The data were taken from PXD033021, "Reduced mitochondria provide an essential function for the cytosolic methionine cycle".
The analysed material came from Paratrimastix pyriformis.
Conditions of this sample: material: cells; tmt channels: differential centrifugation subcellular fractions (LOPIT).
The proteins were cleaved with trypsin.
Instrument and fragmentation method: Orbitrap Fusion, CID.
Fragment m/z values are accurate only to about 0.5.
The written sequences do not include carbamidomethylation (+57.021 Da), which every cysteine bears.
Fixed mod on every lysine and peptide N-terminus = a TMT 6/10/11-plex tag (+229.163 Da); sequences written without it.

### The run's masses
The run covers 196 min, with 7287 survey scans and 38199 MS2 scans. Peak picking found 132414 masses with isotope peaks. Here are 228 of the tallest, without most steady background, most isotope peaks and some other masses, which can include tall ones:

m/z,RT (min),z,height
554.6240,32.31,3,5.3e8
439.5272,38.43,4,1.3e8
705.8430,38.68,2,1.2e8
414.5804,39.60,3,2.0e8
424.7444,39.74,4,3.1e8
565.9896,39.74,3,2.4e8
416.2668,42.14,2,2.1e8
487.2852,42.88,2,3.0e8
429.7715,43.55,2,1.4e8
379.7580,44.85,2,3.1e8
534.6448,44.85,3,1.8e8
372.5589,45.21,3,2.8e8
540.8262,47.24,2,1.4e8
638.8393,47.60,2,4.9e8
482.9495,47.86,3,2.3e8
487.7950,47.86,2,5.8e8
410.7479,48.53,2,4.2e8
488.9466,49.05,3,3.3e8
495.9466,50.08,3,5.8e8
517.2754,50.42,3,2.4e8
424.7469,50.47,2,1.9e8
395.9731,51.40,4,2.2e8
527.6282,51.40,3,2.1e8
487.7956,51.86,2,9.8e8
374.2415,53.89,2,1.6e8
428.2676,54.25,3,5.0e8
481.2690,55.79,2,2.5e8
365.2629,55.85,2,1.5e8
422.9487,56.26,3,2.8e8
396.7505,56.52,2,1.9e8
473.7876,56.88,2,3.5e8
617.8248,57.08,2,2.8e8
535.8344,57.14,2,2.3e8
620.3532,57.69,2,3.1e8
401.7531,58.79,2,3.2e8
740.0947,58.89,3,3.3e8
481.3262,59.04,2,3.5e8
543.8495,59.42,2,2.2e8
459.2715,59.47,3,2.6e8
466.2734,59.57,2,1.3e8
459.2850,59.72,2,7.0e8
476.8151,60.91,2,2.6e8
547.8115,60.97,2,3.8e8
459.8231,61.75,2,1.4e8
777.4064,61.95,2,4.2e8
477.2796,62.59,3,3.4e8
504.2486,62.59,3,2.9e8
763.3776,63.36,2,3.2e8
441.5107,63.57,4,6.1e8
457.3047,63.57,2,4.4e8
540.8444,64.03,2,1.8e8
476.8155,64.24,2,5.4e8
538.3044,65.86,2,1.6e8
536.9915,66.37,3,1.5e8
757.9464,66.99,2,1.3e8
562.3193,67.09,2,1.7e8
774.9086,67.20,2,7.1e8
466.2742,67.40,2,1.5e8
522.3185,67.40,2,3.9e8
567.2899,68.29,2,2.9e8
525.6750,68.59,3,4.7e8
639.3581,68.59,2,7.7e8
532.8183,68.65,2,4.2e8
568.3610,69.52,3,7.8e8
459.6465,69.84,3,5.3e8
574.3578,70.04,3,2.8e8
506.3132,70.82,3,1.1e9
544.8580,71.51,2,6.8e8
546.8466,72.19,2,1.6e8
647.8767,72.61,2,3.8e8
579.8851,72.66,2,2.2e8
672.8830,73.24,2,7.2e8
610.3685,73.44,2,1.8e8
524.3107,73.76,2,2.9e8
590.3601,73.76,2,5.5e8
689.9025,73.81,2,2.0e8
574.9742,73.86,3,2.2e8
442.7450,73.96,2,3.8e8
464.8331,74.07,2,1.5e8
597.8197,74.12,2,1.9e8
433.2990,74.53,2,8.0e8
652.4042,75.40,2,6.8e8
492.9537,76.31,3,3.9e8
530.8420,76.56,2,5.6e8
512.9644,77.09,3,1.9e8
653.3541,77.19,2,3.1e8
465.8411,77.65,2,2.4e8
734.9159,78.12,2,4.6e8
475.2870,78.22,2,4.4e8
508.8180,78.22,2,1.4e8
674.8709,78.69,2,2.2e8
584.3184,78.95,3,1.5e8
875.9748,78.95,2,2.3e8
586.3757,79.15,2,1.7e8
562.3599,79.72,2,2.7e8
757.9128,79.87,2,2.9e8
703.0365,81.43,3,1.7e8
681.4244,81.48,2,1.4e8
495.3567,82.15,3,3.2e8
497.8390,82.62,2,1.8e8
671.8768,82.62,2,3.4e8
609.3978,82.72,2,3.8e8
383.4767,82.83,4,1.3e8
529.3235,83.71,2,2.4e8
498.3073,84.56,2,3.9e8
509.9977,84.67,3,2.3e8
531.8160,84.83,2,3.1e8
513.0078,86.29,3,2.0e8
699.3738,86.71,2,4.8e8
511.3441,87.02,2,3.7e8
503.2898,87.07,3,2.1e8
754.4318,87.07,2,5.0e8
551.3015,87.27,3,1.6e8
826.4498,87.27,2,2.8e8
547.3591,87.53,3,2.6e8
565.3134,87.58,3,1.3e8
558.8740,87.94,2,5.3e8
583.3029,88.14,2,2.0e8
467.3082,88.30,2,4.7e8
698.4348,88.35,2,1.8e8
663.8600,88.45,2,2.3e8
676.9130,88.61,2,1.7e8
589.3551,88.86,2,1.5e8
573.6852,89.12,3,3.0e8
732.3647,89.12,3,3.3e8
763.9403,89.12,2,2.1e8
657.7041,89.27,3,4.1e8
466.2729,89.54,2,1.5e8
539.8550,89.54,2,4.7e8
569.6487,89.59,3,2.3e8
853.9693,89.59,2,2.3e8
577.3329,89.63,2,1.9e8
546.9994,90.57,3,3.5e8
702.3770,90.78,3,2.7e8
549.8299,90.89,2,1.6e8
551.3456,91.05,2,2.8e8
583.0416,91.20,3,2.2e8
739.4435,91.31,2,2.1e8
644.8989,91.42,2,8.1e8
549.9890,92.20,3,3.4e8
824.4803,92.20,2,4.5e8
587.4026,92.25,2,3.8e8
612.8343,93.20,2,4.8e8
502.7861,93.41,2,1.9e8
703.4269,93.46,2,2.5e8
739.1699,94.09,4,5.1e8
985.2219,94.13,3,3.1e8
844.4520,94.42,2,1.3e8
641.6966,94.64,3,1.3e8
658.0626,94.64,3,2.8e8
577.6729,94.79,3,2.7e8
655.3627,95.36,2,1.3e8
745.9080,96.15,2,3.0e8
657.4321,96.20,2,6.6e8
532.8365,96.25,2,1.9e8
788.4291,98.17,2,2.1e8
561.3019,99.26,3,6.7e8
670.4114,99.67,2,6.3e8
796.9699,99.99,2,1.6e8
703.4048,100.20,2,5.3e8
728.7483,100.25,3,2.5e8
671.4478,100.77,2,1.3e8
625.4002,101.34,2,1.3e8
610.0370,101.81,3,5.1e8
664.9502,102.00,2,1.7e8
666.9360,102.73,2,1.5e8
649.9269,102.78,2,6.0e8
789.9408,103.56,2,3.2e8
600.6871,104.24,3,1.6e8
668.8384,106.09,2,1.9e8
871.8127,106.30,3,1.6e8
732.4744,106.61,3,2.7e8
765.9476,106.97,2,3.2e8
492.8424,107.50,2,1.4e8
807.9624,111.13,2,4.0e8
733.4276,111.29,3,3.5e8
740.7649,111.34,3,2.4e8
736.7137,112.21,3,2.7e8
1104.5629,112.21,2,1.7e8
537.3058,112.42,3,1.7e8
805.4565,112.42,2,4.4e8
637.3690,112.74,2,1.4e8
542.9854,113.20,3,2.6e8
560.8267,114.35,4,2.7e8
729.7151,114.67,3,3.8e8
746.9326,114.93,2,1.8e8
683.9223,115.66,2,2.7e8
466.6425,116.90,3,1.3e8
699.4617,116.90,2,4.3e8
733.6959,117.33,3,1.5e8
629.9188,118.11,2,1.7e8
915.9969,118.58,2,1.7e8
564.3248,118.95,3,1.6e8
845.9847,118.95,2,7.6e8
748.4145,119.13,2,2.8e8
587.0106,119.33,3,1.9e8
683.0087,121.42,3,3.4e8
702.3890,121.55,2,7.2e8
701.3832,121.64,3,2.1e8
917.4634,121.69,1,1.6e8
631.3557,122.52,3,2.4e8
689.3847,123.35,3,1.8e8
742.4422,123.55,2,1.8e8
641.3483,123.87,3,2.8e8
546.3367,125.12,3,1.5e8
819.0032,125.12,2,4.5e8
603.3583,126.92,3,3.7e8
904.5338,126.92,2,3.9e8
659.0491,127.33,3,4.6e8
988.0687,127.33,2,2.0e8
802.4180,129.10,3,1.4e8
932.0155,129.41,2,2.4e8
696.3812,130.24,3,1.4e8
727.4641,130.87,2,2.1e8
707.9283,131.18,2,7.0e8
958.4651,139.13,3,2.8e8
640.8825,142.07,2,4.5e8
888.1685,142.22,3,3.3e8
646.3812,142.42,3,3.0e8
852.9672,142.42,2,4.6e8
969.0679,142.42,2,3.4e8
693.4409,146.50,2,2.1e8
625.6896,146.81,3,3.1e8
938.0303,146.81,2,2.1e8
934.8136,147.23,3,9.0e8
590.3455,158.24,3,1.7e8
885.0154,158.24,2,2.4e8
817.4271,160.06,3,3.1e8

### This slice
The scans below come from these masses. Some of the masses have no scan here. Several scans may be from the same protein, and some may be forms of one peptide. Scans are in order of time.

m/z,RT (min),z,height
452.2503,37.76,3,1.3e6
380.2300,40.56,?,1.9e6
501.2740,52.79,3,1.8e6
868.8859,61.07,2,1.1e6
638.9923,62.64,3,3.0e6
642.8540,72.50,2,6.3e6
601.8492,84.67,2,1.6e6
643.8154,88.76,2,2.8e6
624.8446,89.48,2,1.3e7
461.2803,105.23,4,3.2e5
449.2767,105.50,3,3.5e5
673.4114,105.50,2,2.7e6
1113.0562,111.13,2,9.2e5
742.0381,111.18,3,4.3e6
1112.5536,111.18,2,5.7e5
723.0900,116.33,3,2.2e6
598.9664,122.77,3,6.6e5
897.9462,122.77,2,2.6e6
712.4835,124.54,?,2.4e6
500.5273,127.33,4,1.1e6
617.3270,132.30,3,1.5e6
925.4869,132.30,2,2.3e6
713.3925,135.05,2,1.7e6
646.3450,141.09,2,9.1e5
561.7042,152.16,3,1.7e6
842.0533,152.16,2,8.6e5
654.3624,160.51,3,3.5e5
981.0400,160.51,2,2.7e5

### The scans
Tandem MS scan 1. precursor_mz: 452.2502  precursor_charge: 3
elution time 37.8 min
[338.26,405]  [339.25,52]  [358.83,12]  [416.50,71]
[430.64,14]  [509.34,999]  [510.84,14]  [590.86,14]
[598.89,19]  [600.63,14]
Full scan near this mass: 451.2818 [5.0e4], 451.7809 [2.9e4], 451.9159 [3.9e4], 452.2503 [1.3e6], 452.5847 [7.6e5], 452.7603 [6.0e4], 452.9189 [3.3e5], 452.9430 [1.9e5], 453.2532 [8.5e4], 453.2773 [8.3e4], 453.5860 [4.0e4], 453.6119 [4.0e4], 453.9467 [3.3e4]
Interpreted peaks: 338.26 y2, 416.50 b3^2, 509.34 b5^2
Candidate: KEDADYR
Estimated probability: 75%

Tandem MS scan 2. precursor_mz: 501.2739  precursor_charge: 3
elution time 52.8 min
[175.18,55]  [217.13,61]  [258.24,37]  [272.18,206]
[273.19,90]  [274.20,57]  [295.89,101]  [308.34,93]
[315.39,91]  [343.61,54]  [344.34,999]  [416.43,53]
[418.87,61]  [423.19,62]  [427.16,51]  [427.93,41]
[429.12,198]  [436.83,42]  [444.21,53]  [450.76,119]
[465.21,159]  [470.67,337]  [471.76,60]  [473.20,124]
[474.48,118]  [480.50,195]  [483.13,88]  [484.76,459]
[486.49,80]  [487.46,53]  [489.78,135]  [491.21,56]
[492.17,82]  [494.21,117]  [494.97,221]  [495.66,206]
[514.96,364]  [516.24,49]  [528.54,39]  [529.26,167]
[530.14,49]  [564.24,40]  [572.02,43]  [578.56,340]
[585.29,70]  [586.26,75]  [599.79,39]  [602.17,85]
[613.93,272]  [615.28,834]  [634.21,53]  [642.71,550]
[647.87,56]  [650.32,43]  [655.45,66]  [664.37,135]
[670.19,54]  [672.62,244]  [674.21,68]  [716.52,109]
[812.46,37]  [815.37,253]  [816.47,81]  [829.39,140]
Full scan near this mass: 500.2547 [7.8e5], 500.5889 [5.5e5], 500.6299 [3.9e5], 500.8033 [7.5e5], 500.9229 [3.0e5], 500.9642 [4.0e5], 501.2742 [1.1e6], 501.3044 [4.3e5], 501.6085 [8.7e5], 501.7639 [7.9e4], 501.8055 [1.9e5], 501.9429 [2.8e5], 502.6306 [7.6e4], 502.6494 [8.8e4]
Interpreted peaks: 175.18 y1, 344.34 b3^2, 450.76 b5^2, 494.21 b6^2, 514.96 y5, 578.56 b8^2, 602.17 y6, 613.93 b9^2, 664.37 b10^2, 815.37 y8, 816.47 y8 M+1
Candidate: RWDVNSPAATR
Estimated probability: 90%

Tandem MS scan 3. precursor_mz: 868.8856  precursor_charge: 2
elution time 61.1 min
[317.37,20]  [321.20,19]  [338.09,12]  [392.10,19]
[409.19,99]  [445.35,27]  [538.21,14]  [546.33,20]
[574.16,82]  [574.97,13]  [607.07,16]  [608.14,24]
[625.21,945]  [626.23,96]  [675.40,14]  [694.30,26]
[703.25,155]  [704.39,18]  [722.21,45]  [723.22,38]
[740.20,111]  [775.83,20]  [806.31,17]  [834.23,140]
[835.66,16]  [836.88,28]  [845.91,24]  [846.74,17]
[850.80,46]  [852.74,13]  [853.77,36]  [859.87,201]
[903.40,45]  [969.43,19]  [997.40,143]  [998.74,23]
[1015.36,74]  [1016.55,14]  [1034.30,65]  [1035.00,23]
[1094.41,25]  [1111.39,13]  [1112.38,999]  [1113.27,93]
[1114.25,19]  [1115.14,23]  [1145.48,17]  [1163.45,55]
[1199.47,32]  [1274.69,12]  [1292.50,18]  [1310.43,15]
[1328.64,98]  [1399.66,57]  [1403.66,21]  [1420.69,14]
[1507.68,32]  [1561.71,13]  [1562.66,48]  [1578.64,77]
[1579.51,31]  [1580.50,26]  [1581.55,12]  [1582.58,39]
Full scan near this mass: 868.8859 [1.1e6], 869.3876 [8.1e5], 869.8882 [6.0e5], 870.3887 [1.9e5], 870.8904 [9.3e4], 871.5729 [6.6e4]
Interpreted peaks: 338.09 y2, 409.19 y3, 445.35 b2, 538.21 y4, 574.16 b3, 574.97 b3 M+1, 608.14 y5-NH3, 625.21 y5, 626.23 y5 M+1, 703.25 b4, 704.39 b4 M+1, 722.21 y6-H2O, 740.20 y6, 834.23 b5, 859.87 prec-H2O^2, 903.40 y7, 997.40 b6, 1034.30 y8, 1094.41 b7-H2O, 1112.38 b7, 1113.27 b7 M+1, 1163.45 y9, 1199.47 b8, 1328.64 b9, 1399.66 b10, 1403.66 y11-NH3, 1562.66 b11
Candidate: SQEEMYN[Deamidated]SEAYR
Estimated probability: 98%

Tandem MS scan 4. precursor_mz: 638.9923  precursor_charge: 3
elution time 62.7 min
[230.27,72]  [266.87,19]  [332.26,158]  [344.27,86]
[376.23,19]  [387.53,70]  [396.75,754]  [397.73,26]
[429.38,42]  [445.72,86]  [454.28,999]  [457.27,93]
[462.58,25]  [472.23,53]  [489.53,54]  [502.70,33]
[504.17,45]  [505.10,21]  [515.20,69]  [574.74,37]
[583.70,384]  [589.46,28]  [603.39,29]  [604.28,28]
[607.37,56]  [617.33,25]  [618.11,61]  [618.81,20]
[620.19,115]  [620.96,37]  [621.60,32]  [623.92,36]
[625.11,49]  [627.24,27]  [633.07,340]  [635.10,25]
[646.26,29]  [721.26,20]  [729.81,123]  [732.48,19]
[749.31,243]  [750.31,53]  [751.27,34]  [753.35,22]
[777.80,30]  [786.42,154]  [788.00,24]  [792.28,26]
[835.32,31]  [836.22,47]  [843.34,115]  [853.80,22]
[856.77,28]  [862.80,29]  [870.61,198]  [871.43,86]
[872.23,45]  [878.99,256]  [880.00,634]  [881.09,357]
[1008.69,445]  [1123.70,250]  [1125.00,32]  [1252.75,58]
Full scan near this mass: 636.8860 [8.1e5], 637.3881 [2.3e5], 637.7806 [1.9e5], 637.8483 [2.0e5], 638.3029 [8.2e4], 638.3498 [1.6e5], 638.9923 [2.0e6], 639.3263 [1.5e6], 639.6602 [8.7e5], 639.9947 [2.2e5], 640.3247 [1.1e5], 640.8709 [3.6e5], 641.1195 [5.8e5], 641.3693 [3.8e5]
Interpreted peaks: 332.26 y3^2, 344.27 b1, 396.75 y4^2, 429.38 a2, 454.28 y5^2, 457.27 b2, 583.70 y8^2, 603.39 b3-NH3, 620.19 b3, 633.07 prec-H2O^3, 729.81 y10^2, 749.31 b4, 750.31 b4 M+1, 786.42 y11^2, 1008.69 b7, 1123.70 b8, 1252.75 b9
Candidate: NLYESGDDEMKR
Estimated probability: 99%

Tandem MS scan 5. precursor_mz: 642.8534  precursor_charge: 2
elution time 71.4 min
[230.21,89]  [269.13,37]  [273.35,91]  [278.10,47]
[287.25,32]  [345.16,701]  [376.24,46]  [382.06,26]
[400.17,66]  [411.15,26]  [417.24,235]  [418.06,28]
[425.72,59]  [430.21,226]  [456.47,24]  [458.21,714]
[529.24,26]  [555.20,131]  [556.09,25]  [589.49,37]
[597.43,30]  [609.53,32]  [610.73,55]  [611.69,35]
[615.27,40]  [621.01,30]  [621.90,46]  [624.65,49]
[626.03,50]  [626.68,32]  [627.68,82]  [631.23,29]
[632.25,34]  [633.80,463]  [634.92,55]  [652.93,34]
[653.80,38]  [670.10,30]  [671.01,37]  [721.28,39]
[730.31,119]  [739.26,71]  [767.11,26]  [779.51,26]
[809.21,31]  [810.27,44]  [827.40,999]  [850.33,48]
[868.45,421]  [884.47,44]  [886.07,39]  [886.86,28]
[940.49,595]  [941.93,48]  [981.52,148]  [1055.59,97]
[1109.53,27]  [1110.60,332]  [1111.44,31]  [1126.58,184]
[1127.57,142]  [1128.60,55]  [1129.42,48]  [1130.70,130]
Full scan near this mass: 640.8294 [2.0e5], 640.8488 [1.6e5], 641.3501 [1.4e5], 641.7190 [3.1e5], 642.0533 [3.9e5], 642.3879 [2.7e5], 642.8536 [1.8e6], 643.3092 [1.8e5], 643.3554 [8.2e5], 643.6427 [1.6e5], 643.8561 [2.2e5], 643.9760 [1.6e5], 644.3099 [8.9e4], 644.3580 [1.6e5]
Interpreted peaks: 345.16 b1, 400.17 y3-NH3, 417.24 y3, 418.06 y3 M+1, 430.21 a2, 458.21 b2, 529.24 y4-NH3, 555.20 b3, 556.09 b3 M+1, 615.27 y5-H2O, 633.80 prec-H2O^2, 730.31 y6, 827.40 y7, 850.33 b6-H2O, 868.45 b6, 940.49 y8, 981.52 b7, 1110.60 b8, 1111.44 b8 M+1
Candidate: DLPPSELER
Estimated probability: 99%

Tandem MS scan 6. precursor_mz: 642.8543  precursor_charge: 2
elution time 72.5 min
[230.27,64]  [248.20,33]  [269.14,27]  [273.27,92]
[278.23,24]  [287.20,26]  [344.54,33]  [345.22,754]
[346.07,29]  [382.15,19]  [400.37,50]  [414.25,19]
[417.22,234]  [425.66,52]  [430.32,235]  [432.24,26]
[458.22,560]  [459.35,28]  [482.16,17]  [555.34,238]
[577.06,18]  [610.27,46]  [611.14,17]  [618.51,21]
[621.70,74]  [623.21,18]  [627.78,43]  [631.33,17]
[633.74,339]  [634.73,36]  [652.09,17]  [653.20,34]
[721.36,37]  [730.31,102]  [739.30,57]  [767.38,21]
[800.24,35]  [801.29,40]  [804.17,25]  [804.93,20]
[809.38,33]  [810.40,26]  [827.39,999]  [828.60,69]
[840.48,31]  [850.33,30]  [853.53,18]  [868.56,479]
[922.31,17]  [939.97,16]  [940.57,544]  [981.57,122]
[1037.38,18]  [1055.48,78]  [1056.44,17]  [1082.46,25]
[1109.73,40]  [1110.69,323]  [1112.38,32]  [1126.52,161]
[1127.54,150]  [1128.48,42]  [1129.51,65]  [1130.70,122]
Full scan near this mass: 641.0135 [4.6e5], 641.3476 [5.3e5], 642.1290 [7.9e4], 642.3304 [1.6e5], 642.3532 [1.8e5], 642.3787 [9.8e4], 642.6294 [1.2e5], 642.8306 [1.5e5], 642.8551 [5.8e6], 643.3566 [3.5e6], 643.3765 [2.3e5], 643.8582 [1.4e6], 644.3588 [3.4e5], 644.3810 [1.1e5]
The same precursor as scan 5. Recurring here: that scan's b3, b6, b7, b8, y3, y6, y7 and y8.
Interpreted peaks: 287.20 y2-NH3, 345.22 b1, 400.37 y3-NH3, 417.22 y3, 430.32 a2, 458.22 b2, 459.35 b2 M+1, 555.34 b3, 633.74 prec-H2O^2, 721.36 b5-H2O, 730.31 y6, 739.30 b5, 809.38 y7-H2O, 827.39 y7, 840.48 a6, 850.33 b6-H2O, 868.56 b6, 940.57 y8, 981.57 b7, 1110.69 b8
Candidate: DLPPSELER
Estimated probability: 99%

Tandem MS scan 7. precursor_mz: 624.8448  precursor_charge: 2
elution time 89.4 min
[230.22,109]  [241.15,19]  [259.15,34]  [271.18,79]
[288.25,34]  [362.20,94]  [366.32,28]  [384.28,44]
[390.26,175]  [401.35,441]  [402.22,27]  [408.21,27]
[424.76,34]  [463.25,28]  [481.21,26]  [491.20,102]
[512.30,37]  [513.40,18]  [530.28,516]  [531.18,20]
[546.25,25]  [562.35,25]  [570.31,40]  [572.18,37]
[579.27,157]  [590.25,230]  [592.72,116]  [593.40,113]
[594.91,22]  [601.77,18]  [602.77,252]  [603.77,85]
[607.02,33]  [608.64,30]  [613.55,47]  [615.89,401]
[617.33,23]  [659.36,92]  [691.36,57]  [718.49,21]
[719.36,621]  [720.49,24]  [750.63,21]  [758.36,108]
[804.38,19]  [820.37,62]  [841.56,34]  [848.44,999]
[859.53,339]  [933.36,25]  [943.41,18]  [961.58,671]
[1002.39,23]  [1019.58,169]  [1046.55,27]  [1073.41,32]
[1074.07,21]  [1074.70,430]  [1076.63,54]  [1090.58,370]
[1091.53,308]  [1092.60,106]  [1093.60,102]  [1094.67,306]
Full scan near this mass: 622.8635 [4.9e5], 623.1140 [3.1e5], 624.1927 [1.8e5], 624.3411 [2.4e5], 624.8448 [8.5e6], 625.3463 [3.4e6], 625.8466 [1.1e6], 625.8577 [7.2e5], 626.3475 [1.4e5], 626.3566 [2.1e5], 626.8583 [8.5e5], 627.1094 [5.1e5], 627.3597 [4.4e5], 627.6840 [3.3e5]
Interpreted peaks: 271.18 y2-NH3, 288.25 y2, 362.20 a1, 384.28 y3-NH3, 390.26 b1, 401.35 y3, 402.22 y3 M+1, 463.25 a2, 491.20 b2, 512.30 y4-H2O, 530.28 y4, 531.18 y4 M+1, 562.35 a3, 572.18 b3-H2O, 590.25 b3, 615.89 prec-H2O^2, 659.36 y5, 691.36 a4, 719.36 b4, 720.49 b4 M+1, 758.36 y6, 841.56 y7-H2O, 848.44 b5, 859.53 y7, 943.41 b6-H2O, 961.58 b6, 1046.55 a7, 1074.70 b7
Candidate: CTVEELLR
Estimated probability: 99%

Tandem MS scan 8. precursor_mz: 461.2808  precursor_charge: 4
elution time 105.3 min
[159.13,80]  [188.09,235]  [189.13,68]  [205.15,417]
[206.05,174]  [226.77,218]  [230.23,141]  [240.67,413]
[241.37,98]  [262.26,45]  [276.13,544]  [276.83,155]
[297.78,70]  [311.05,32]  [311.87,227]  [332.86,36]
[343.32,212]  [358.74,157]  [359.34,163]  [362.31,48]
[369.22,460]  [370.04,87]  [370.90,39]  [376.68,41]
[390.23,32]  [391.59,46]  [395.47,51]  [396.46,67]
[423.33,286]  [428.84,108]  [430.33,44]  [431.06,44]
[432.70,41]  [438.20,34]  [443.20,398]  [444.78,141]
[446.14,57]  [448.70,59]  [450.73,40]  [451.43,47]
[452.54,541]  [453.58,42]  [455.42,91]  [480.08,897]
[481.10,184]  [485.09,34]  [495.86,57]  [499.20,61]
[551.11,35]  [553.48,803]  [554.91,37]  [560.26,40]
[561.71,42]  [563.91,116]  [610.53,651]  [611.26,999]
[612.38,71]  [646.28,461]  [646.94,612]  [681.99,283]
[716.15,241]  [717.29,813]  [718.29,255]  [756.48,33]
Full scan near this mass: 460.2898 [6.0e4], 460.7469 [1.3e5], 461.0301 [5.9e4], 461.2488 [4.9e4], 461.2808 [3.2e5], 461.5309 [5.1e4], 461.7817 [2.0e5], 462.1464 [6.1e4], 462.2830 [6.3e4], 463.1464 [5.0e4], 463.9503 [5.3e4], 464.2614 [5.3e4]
Interpreted peaks: 240.67 b2^2, 276.13 b3^2, 311.87 b4^2, 358.74 y4^2, 369.22 b5^2 or y7^3, 423.33 y5^2, 443.20 b6^2, 480.08 b2 or y6^2, 499.20 b7^2, 551.11 b3, 553.48 y7^2, 563.91 b8^2, 611.26 y8^2, 646.28 y9^2, 681.99 y10^2, 716.15 y4
Candidate: LHAADFLEALRK
Estimated probability: 99%

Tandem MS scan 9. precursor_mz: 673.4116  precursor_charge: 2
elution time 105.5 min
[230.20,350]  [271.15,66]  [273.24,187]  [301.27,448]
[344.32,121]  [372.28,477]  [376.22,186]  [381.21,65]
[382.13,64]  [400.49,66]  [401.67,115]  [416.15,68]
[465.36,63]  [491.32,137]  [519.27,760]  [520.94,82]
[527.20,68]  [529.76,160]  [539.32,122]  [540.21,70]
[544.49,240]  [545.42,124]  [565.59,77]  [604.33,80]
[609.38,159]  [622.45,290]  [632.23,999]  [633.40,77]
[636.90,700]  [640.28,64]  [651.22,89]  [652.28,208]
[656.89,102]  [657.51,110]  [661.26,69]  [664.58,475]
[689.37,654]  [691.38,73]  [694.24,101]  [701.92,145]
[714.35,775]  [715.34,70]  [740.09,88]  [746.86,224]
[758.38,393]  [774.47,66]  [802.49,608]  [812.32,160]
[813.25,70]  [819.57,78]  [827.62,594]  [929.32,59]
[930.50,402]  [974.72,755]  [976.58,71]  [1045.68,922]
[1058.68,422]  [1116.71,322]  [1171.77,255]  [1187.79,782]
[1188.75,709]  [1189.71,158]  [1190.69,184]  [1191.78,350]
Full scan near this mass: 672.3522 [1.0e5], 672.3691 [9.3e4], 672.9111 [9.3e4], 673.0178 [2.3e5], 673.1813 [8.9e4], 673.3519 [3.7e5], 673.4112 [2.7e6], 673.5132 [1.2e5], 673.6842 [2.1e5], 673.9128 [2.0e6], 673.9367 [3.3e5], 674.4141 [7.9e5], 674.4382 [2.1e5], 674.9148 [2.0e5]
Interpreted peaks: 271.15 y2-NH3, 273.24 a1, 301.27 b1, 344.32 a2, 372.28 b2, 416.15 y3, 491.32 a3, 519.27 b3, 527.20 y4-NH3, 544.49 y4, 604.33 a4, 632.23 b4, 633.40 b4 M+1, 640.28 y5-NH3, 657.51 y5, 664.58 prec-H2O^2, 689.37 b5, 714.35 y6, 715.34 y6 M+1, 774.47 a6, 802.49 b6, 827.62 y7, 930.50 b7, 974.72 y8, 1045.68 y9, 1058.68 b8, 1171.77 b9
Candidate: AAFIGLQQLR
Estimated probability: 99%

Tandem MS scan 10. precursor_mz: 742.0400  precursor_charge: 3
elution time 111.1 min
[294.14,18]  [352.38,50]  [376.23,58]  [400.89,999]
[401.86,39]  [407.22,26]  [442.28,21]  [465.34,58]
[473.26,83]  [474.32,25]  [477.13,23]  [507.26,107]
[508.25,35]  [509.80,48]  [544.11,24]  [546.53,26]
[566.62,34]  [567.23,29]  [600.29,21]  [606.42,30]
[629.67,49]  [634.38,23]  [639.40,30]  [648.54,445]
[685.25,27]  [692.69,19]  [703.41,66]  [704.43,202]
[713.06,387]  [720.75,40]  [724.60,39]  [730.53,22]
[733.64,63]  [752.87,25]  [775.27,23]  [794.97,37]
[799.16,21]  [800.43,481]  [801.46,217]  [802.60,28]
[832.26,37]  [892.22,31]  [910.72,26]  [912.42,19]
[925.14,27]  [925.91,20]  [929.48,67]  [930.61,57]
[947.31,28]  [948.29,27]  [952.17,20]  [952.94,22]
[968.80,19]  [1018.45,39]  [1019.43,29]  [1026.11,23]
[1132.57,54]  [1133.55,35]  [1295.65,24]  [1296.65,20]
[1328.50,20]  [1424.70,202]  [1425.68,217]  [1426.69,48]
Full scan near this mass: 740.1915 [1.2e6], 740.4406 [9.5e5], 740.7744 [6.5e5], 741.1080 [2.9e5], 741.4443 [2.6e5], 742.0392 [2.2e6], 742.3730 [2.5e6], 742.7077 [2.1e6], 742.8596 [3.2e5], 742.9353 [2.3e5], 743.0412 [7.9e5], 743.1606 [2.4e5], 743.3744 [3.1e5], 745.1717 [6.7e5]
Interpreted peaks: 376.23 y1, 400.89 y5^2, 473.26 b3, 474.32 b3 M+1, 507.26 y2, 508.25 y2 M+1, 509.80 b8^2, 606.42 y3, 648.54 b10^2, 685.25 b5, 703.41 y4, 713.06 b11^2, 800.43 y5, 801.46 y5 M+1, 929.48 y6, 947.31 b7, 1018.45 b8, 1019.43 b8 M+1, 1132.57 b9, 1133.55 b9 M+1, 1295.65 b10, 1296.65 b10 M+1, 1424.70 b11, 1425.68 b11 M+1
Candidate: DGAPDFDANYEPPVMK
Estimated probability: 99%

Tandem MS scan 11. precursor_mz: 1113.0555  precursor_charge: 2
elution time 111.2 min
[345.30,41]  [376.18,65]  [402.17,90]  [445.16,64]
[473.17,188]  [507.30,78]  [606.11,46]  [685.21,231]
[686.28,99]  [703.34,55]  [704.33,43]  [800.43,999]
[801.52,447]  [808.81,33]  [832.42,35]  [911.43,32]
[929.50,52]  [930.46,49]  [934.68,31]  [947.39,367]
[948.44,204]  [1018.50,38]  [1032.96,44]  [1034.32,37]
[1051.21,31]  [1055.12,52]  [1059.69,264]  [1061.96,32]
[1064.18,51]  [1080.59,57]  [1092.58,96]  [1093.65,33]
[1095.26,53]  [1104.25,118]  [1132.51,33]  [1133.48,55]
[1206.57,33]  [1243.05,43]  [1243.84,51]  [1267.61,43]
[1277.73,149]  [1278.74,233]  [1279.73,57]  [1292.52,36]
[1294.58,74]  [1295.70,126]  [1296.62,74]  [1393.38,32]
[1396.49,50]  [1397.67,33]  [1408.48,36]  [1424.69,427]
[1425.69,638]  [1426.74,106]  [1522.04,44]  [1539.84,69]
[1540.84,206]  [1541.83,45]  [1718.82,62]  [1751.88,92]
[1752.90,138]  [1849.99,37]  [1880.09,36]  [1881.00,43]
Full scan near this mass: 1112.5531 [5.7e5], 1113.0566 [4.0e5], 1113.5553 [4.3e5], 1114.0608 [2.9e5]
Interpreted peaks: 345.30 b1, 376.18 y1, 402.17 b2, 445.16 a3, 473.17 b3, 507.30 y2, 685.21 b5, 686.28 b5 M+1, 703.34 y4, 800.43 y5, 801.52 y5 M+1, 832.42 b6, 911.43 y6-H2O, 947.39 b7, 948.44 b7 M+1, 1018.50 b8, 1092.58 y7, 1093.65 y7 M+1, 1132.51 b9, 1206.57 y8, 1267.61 a10, 1277.73 y9, 1295.70 b10, 1296.62 b10 M+1, 1424.69 b11, 1539.84 y11, 1751.88 y13
Candidate: DGAPDFDANYEPPVMK as its M+1 isotope
Estimated probability: 98%

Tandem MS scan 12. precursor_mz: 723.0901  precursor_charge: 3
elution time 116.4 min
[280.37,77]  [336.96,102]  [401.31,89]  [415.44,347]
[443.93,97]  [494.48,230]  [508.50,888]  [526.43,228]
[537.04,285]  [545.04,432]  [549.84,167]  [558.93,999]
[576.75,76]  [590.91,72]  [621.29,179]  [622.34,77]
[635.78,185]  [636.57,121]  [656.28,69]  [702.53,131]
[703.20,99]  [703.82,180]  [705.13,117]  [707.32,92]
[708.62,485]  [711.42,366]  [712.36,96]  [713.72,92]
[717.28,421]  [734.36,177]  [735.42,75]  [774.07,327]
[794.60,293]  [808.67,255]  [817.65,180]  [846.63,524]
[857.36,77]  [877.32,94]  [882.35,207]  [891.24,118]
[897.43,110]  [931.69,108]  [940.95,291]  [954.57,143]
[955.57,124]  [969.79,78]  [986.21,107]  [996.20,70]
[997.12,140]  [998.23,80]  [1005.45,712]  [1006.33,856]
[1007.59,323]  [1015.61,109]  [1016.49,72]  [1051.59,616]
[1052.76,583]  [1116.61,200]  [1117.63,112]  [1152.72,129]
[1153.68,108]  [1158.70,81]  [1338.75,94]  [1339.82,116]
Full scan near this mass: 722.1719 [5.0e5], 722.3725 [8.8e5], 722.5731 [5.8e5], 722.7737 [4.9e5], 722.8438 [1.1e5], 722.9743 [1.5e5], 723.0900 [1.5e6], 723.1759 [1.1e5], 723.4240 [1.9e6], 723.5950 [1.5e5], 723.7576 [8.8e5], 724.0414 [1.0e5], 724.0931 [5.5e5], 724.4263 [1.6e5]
Interpreted peaks: 415.44 b3^2, 443.93 b4^2, 508.50 b5^2, 526.43 y9^2, 558.93 b6^2, 576.75 y10^2, 621.29 y5, 622.34 y5 M+1, 635.78 b8^2, 708.62 b9-H2O^2, 734.36 y6 or y13^2, 774.07 b10^2, 808.67 b11-H2O^2, 817.65 b11^2, 891.24 b12^2, 897.43 y7, 931.69 b13-H2O^2, 940.95 b13^2, 954.57 y8, 997.12 b14^2, 1015.61 b5, 1016.49 b5 M+1, 1051.59 y9, 1116.61 b6, 1117.63 b6 M+1, 1152.72 y10, 1153.68 y10 M+1, 1338.75 y12
Candidate: KLEGETPGYLSFVLR
Estimated probability: 99%

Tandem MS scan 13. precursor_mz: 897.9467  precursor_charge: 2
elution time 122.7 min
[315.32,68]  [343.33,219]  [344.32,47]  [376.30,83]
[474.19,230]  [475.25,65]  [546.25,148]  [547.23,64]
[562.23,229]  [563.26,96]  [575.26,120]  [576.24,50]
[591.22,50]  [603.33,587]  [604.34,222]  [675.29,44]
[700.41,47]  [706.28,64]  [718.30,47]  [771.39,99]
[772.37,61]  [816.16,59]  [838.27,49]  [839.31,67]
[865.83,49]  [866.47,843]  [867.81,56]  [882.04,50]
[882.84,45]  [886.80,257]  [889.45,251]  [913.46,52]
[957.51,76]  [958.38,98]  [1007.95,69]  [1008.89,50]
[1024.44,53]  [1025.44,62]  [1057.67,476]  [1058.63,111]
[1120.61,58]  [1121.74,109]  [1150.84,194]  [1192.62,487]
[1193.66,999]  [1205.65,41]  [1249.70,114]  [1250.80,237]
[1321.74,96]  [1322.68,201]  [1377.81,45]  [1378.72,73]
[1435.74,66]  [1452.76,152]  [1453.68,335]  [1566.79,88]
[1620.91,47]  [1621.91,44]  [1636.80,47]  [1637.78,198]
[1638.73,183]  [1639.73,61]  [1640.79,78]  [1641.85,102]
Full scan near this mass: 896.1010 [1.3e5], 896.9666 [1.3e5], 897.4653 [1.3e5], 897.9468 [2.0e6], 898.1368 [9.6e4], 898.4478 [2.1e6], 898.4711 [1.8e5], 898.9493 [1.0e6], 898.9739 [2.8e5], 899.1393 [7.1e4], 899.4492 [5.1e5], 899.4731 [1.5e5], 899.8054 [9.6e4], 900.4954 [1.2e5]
Interpreted peaks: 315.32 a1, 343.33 b1, 474.19 b2, 475.25 b2 M+1, 546.25 y4, 547.23 y4 M+1, 575.26 a3, 603.33 b3, 604.34 b3 M+1, 675.29 y5, 700.41 b4, 771.39 b5, 772.37 b5 M+1, 838.27 y6, 957.51 b6, 1024.44 y7, 1120.61 b7, 1192.62 y9, 1249.70 b8, 1321.74 y10, 1377.81 b9, 1435.74 y11-NH3, 1452.76 y11, 1620.91 b11, 1621.91 b11 M+1
Candidate: LMEPAWYEQGWR
Estimated probability: 99%

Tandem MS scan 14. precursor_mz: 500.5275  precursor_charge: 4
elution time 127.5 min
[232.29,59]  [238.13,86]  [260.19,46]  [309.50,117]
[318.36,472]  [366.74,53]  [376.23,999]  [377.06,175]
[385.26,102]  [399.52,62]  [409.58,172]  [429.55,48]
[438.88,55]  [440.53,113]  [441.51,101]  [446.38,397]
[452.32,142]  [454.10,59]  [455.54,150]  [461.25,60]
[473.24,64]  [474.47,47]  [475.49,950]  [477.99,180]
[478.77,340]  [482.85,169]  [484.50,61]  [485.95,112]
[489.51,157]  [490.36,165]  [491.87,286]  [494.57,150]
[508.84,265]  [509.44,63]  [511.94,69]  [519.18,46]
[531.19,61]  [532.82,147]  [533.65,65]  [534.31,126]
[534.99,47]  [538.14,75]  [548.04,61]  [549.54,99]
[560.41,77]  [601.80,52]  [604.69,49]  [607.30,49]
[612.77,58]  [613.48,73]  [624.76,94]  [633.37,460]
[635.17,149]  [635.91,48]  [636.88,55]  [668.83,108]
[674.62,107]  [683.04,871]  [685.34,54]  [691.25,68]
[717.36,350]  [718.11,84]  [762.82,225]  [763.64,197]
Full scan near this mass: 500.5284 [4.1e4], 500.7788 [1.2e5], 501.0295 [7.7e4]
Interpreted peaks: none
Candidate: unassigned

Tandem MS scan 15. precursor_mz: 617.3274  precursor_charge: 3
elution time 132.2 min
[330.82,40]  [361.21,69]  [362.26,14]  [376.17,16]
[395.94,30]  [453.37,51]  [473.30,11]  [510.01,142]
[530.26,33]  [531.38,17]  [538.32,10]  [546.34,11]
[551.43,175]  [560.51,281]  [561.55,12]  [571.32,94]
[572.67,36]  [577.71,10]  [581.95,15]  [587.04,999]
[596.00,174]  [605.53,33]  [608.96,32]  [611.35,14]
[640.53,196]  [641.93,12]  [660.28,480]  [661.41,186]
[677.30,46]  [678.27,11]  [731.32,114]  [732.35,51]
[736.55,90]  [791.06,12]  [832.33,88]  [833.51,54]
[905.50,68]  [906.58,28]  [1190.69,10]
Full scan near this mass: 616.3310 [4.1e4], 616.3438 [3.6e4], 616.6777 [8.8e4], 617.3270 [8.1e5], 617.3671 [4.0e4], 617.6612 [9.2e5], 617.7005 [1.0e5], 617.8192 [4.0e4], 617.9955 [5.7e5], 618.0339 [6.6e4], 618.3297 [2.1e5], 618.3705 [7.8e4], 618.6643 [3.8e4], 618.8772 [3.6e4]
Interpreted peaks: 330.82 y5^2, 361.21 y2, 362.26 y2 M+1, 453.37 b7^2, 510.01 b8^2, 530.26 b4, 551.43 b9-H2O^2, 560.51 b9^2, 587.04 b10-H2O^2 or y10^2, 596.00 b10^2, 660.28 y5, 661.41 y5 M+1, 677.30 b5, 678.27 b5 M+1, 731.32 y6, 732.35 y6 M+1, 736.55 b13-H2O^2, 832.33 y7, 833.51 y7 M+1, 905.50 b7, 906.58 b7 M+1, 1190.69 b10
Candidate: TAGAFLDLTAPSDWR
Estimated probability: 99%

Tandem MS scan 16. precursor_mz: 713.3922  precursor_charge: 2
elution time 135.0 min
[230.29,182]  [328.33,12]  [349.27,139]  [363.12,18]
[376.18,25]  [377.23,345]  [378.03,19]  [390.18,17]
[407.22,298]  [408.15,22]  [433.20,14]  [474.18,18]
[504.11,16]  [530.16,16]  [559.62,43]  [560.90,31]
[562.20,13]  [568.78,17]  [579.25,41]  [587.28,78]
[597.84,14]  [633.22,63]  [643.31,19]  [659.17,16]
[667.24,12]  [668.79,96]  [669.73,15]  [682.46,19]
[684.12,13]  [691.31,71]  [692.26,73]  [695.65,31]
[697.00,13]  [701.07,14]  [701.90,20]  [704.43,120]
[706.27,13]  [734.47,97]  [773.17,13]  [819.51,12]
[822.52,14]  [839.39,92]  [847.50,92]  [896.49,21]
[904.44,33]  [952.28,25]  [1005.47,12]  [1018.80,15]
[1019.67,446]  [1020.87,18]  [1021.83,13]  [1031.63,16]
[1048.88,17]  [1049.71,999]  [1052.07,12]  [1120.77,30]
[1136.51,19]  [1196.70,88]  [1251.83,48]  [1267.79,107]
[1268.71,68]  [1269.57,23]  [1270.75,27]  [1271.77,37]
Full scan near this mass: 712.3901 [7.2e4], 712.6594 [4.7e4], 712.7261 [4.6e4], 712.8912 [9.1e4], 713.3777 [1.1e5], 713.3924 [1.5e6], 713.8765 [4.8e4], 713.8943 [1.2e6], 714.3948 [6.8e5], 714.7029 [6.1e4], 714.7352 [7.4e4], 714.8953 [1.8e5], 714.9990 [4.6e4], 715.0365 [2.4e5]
Interpreted peaks: 349.27 a1, 377.23 b1, 407.22 y3, 408.15 y3 M+1, 579.25 y5, 587.28 b3, 692.26 y6, 704.43 prec-H2O^2, 734.47 b4, 839.39 y7, 847.50 b5, 904.44 b6, 1019.67 b7, 1020.87 b7 M+1, 1049.71 y9, 1120.77 b8, 1251.83 b9
Candidate: FPIFLGDTMR
Estimated probability: 99%

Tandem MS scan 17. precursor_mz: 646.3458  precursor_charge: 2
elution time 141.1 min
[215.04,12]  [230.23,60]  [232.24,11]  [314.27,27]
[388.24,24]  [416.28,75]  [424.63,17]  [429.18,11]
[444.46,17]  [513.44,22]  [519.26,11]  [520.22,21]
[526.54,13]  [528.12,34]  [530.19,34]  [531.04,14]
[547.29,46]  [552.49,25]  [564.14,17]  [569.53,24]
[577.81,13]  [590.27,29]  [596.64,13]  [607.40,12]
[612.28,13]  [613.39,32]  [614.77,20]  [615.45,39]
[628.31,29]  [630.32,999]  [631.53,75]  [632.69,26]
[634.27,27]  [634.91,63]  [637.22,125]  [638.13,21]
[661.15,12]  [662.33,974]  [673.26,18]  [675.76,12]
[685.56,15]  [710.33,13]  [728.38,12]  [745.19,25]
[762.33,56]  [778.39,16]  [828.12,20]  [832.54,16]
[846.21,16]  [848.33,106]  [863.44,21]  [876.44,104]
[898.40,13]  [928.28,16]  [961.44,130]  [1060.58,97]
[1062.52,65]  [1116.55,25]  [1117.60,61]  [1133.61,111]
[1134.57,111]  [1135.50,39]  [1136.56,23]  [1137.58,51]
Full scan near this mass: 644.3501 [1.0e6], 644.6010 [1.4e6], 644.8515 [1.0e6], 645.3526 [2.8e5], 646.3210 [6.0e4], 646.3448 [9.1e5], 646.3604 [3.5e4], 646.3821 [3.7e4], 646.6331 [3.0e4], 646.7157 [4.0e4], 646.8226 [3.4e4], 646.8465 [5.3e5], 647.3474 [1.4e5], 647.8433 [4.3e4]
Interpreted peaks: 314.27 y3-NH3, 388.24 a1, 416.28 b1, 547.29 b2, 613.39 y5-NH3, 630.32 y5, 634.27 a3, 637.22 prec-H2O^2, 662.33 b3, 848.33 b4, 876.44 y7, 961.44 b5, 1060.58 b6, 1117.60 b7
Candidate: WMDWLVGR
Estimated probability: 99%

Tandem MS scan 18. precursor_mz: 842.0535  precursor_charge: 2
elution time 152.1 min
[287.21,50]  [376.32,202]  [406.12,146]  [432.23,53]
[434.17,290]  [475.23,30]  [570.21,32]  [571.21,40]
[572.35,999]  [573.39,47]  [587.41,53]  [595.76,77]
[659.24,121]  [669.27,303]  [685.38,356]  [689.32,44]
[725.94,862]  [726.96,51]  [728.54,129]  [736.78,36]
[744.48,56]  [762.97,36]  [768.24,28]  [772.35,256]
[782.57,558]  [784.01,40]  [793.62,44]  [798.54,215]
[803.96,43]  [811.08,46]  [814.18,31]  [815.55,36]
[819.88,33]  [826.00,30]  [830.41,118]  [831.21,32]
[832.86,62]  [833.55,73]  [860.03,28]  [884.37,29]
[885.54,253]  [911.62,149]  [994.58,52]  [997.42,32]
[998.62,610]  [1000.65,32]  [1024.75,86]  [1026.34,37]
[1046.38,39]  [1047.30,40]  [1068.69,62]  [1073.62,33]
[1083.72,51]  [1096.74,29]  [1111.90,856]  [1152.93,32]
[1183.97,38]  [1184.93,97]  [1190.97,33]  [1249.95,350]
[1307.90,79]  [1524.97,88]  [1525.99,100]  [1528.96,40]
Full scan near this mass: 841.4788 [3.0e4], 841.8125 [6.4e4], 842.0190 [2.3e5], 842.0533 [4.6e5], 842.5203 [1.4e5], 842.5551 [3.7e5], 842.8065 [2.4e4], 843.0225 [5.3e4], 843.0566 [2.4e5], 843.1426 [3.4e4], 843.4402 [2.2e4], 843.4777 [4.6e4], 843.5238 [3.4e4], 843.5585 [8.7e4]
Interpreted peaks: 287.21 b1, 376.32 y1, 406.12 a2, 434.17 b2, 475.23 y2, 572.35 y3, 573.39 y3 M+1, 659.24 b4, 685.38 y4, 744.48 a5, 772.35 b5, 798.54 y5, 885.54 b6, 911.62 y6, 998.62 b7, 1024.75 y7, 1083.72 a8, 1111.90 b8, 1152.93 y8, 1249.95 y9, 1307.90 b10
Candidate: GFPQLLLLPVK
Estimated probability: 99%

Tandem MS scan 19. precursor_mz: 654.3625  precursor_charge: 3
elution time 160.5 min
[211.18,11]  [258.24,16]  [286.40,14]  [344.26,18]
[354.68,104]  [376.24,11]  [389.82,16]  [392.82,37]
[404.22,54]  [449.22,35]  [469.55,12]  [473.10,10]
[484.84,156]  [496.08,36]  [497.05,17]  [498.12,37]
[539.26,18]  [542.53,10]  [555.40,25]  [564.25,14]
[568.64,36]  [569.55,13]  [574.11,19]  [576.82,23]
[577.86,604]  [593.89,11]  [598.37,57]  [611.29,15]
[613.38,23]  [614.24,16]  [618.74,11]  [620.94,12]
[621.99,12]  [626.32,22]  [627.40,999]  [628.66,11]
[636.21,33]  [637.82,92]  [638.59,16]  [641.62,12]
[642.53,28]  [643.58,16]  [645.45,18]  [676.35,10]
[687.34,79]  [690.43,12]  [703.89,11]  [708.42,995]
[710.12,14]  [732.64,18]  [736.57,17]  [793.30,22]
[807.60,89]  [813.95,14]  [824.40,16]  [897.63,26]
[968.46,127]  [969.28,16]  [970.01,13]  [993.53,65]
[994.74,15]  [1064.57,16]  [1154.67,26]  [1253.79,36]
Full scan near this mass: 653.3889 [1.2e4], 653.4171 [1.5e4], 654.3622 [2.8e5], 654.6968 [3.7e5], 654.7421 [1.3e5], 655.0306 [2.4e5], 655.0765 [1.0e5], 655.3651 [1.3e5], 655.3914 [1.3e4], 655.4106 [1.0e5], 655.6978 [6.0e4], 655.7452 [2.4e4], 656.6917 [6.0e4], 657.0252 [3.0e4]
Interpreted peaks: 354.68 y5^2, 392.82 b5^2, 404.22 y6^2, 484.84 b7^2, 498.12 y3, 577.86 b8^2, 627.40 b9^2, 637.82 y10^2, 687.34 b4, 708.42 y5, 807.60 y6, 897.63 b6, 968.46 b7, 969.28 b7 M+1, 993.53 y7, 1154.67 b8, 1253.79 b9
Candidate: LCALPLAWVPLYCR
Estimated probability: 99%

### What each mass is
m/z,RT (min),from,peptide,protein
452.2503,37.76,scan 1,KEDADYR (uncertain),"F-box domain-containing protein (A0ABQ8UV29), if the peptide is right"
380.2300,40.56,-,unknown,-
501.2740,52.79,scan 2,RWDVNSPAATR,F-box domain-containing protein (A0ABQ8UV29)
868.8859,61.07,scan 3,SQEEMYN[Deamidated]SEAYR,4-alpha-glucanotransferase (A0ABQ8UTR8)
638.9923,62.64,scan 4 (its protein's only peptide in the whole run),NLYESGDDEMKR,Calcyclin-binding protein (A0ABQ8UVI5) (rests on one peptide)
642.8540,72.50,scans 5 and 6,DLPPSELER,4-alpha-glucanotransferase (A0ABQ8UTR8)
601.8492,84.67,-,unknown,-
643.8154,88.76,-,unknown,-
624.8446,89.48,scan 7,CTVEELLR,4-alpha-glucanotransferase (A0ABQ8UTR8)
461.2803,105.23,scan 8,LHAADFLEALRK,F-box domain-containing protein (A0ABQ8UV29)
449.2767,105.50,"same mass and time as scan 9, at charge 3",AAFIGLQQLR,F-box domain-containing protein (A0ABQ8UV29)
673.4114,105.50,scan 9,AAFIGLQQLR,F-box domain-containing protein (A0ABQ8UV29)
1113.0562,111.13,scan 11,DGAPDFDANYEPPVMK as its M+1 isotope,F-box domain-containing protein (A0ABQ8UV29)
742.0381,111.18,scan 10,DGAPDFDANYEPPVMK,F-box domain-containing protein (A0ABQ8UV29)
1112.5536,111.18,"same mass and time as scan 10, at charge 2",DGAPDFDANYEPPVMK,F-box domain-containing protein (A0ABQ8UV29)
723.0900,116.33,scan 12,KLEGETPGYLSFVLR,F-box domain-containing protein (A0ABQ8UV29)
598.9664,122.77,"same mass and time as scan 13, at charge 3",LMEPAWYEQGWR,F-box domain-containing protein (A0ABQ8UV29)
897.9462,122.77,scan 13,LMEPAWYEQGWR,F-box domain-containing protein (A0ABQ8UV29)
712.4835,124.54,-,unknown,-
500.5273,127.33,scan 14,unknown,-
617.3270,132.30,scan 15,TAGAFLDLTAPSDWR,F-box domain-containing protein (A0ABQ8UV29)
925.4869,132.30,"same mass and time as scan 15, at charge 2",TAGAFLDLTAPSDWR,F-box domain-containing protein (A0ABQ8UV29)
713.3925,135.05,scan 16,FPIFLGDTMR,F-box domain-containing protein (A0ABQ8UV29)
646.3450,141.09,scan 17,WMDWLVGR,F-box domain-containing protein (A0ABQ8UV29)
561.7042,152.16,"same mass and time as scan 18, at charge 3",GFPQLLLLPVK,F-box domain-containing protein (A0ABQ8UV29)
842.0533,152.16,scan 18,GFPQLLLLPVK,F-box domain-containing protein (A0ABQ8UV29)
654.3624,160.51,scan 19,LCALPLAWVPLYCR,F-box domain-containing protein (A0ABQ8UV29)
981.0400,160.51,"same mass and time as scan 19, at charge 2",LCALPLAWVPLYCR,F-box domain-containing protein (A0ABQ8UV29)

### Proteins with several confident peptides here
- Scans 2, 8, 9, 10, 11, 12, 13, 15, 16, 17, 18 and 19: 11 peptides of F-box domain-containing protein (PAPYR_180, A0ABQ8UV29). These scans cover residues 7-22, 26-35, 346-360, 572-583, 611-622, 1122-1129, 1229-1238, 1282-1296, 1342-1352 and 1472-1496 of its 2079 residues. Scan 1 may belong here too.
- Scans 3, 5, 6 and 7: 3 peptides of 4-alpha-glucanotransferase (PAPYR_1866, A0ABQ8UTR8). These scans cover residues 901-912, 937-945 and 999-1006 of its 1027 residues.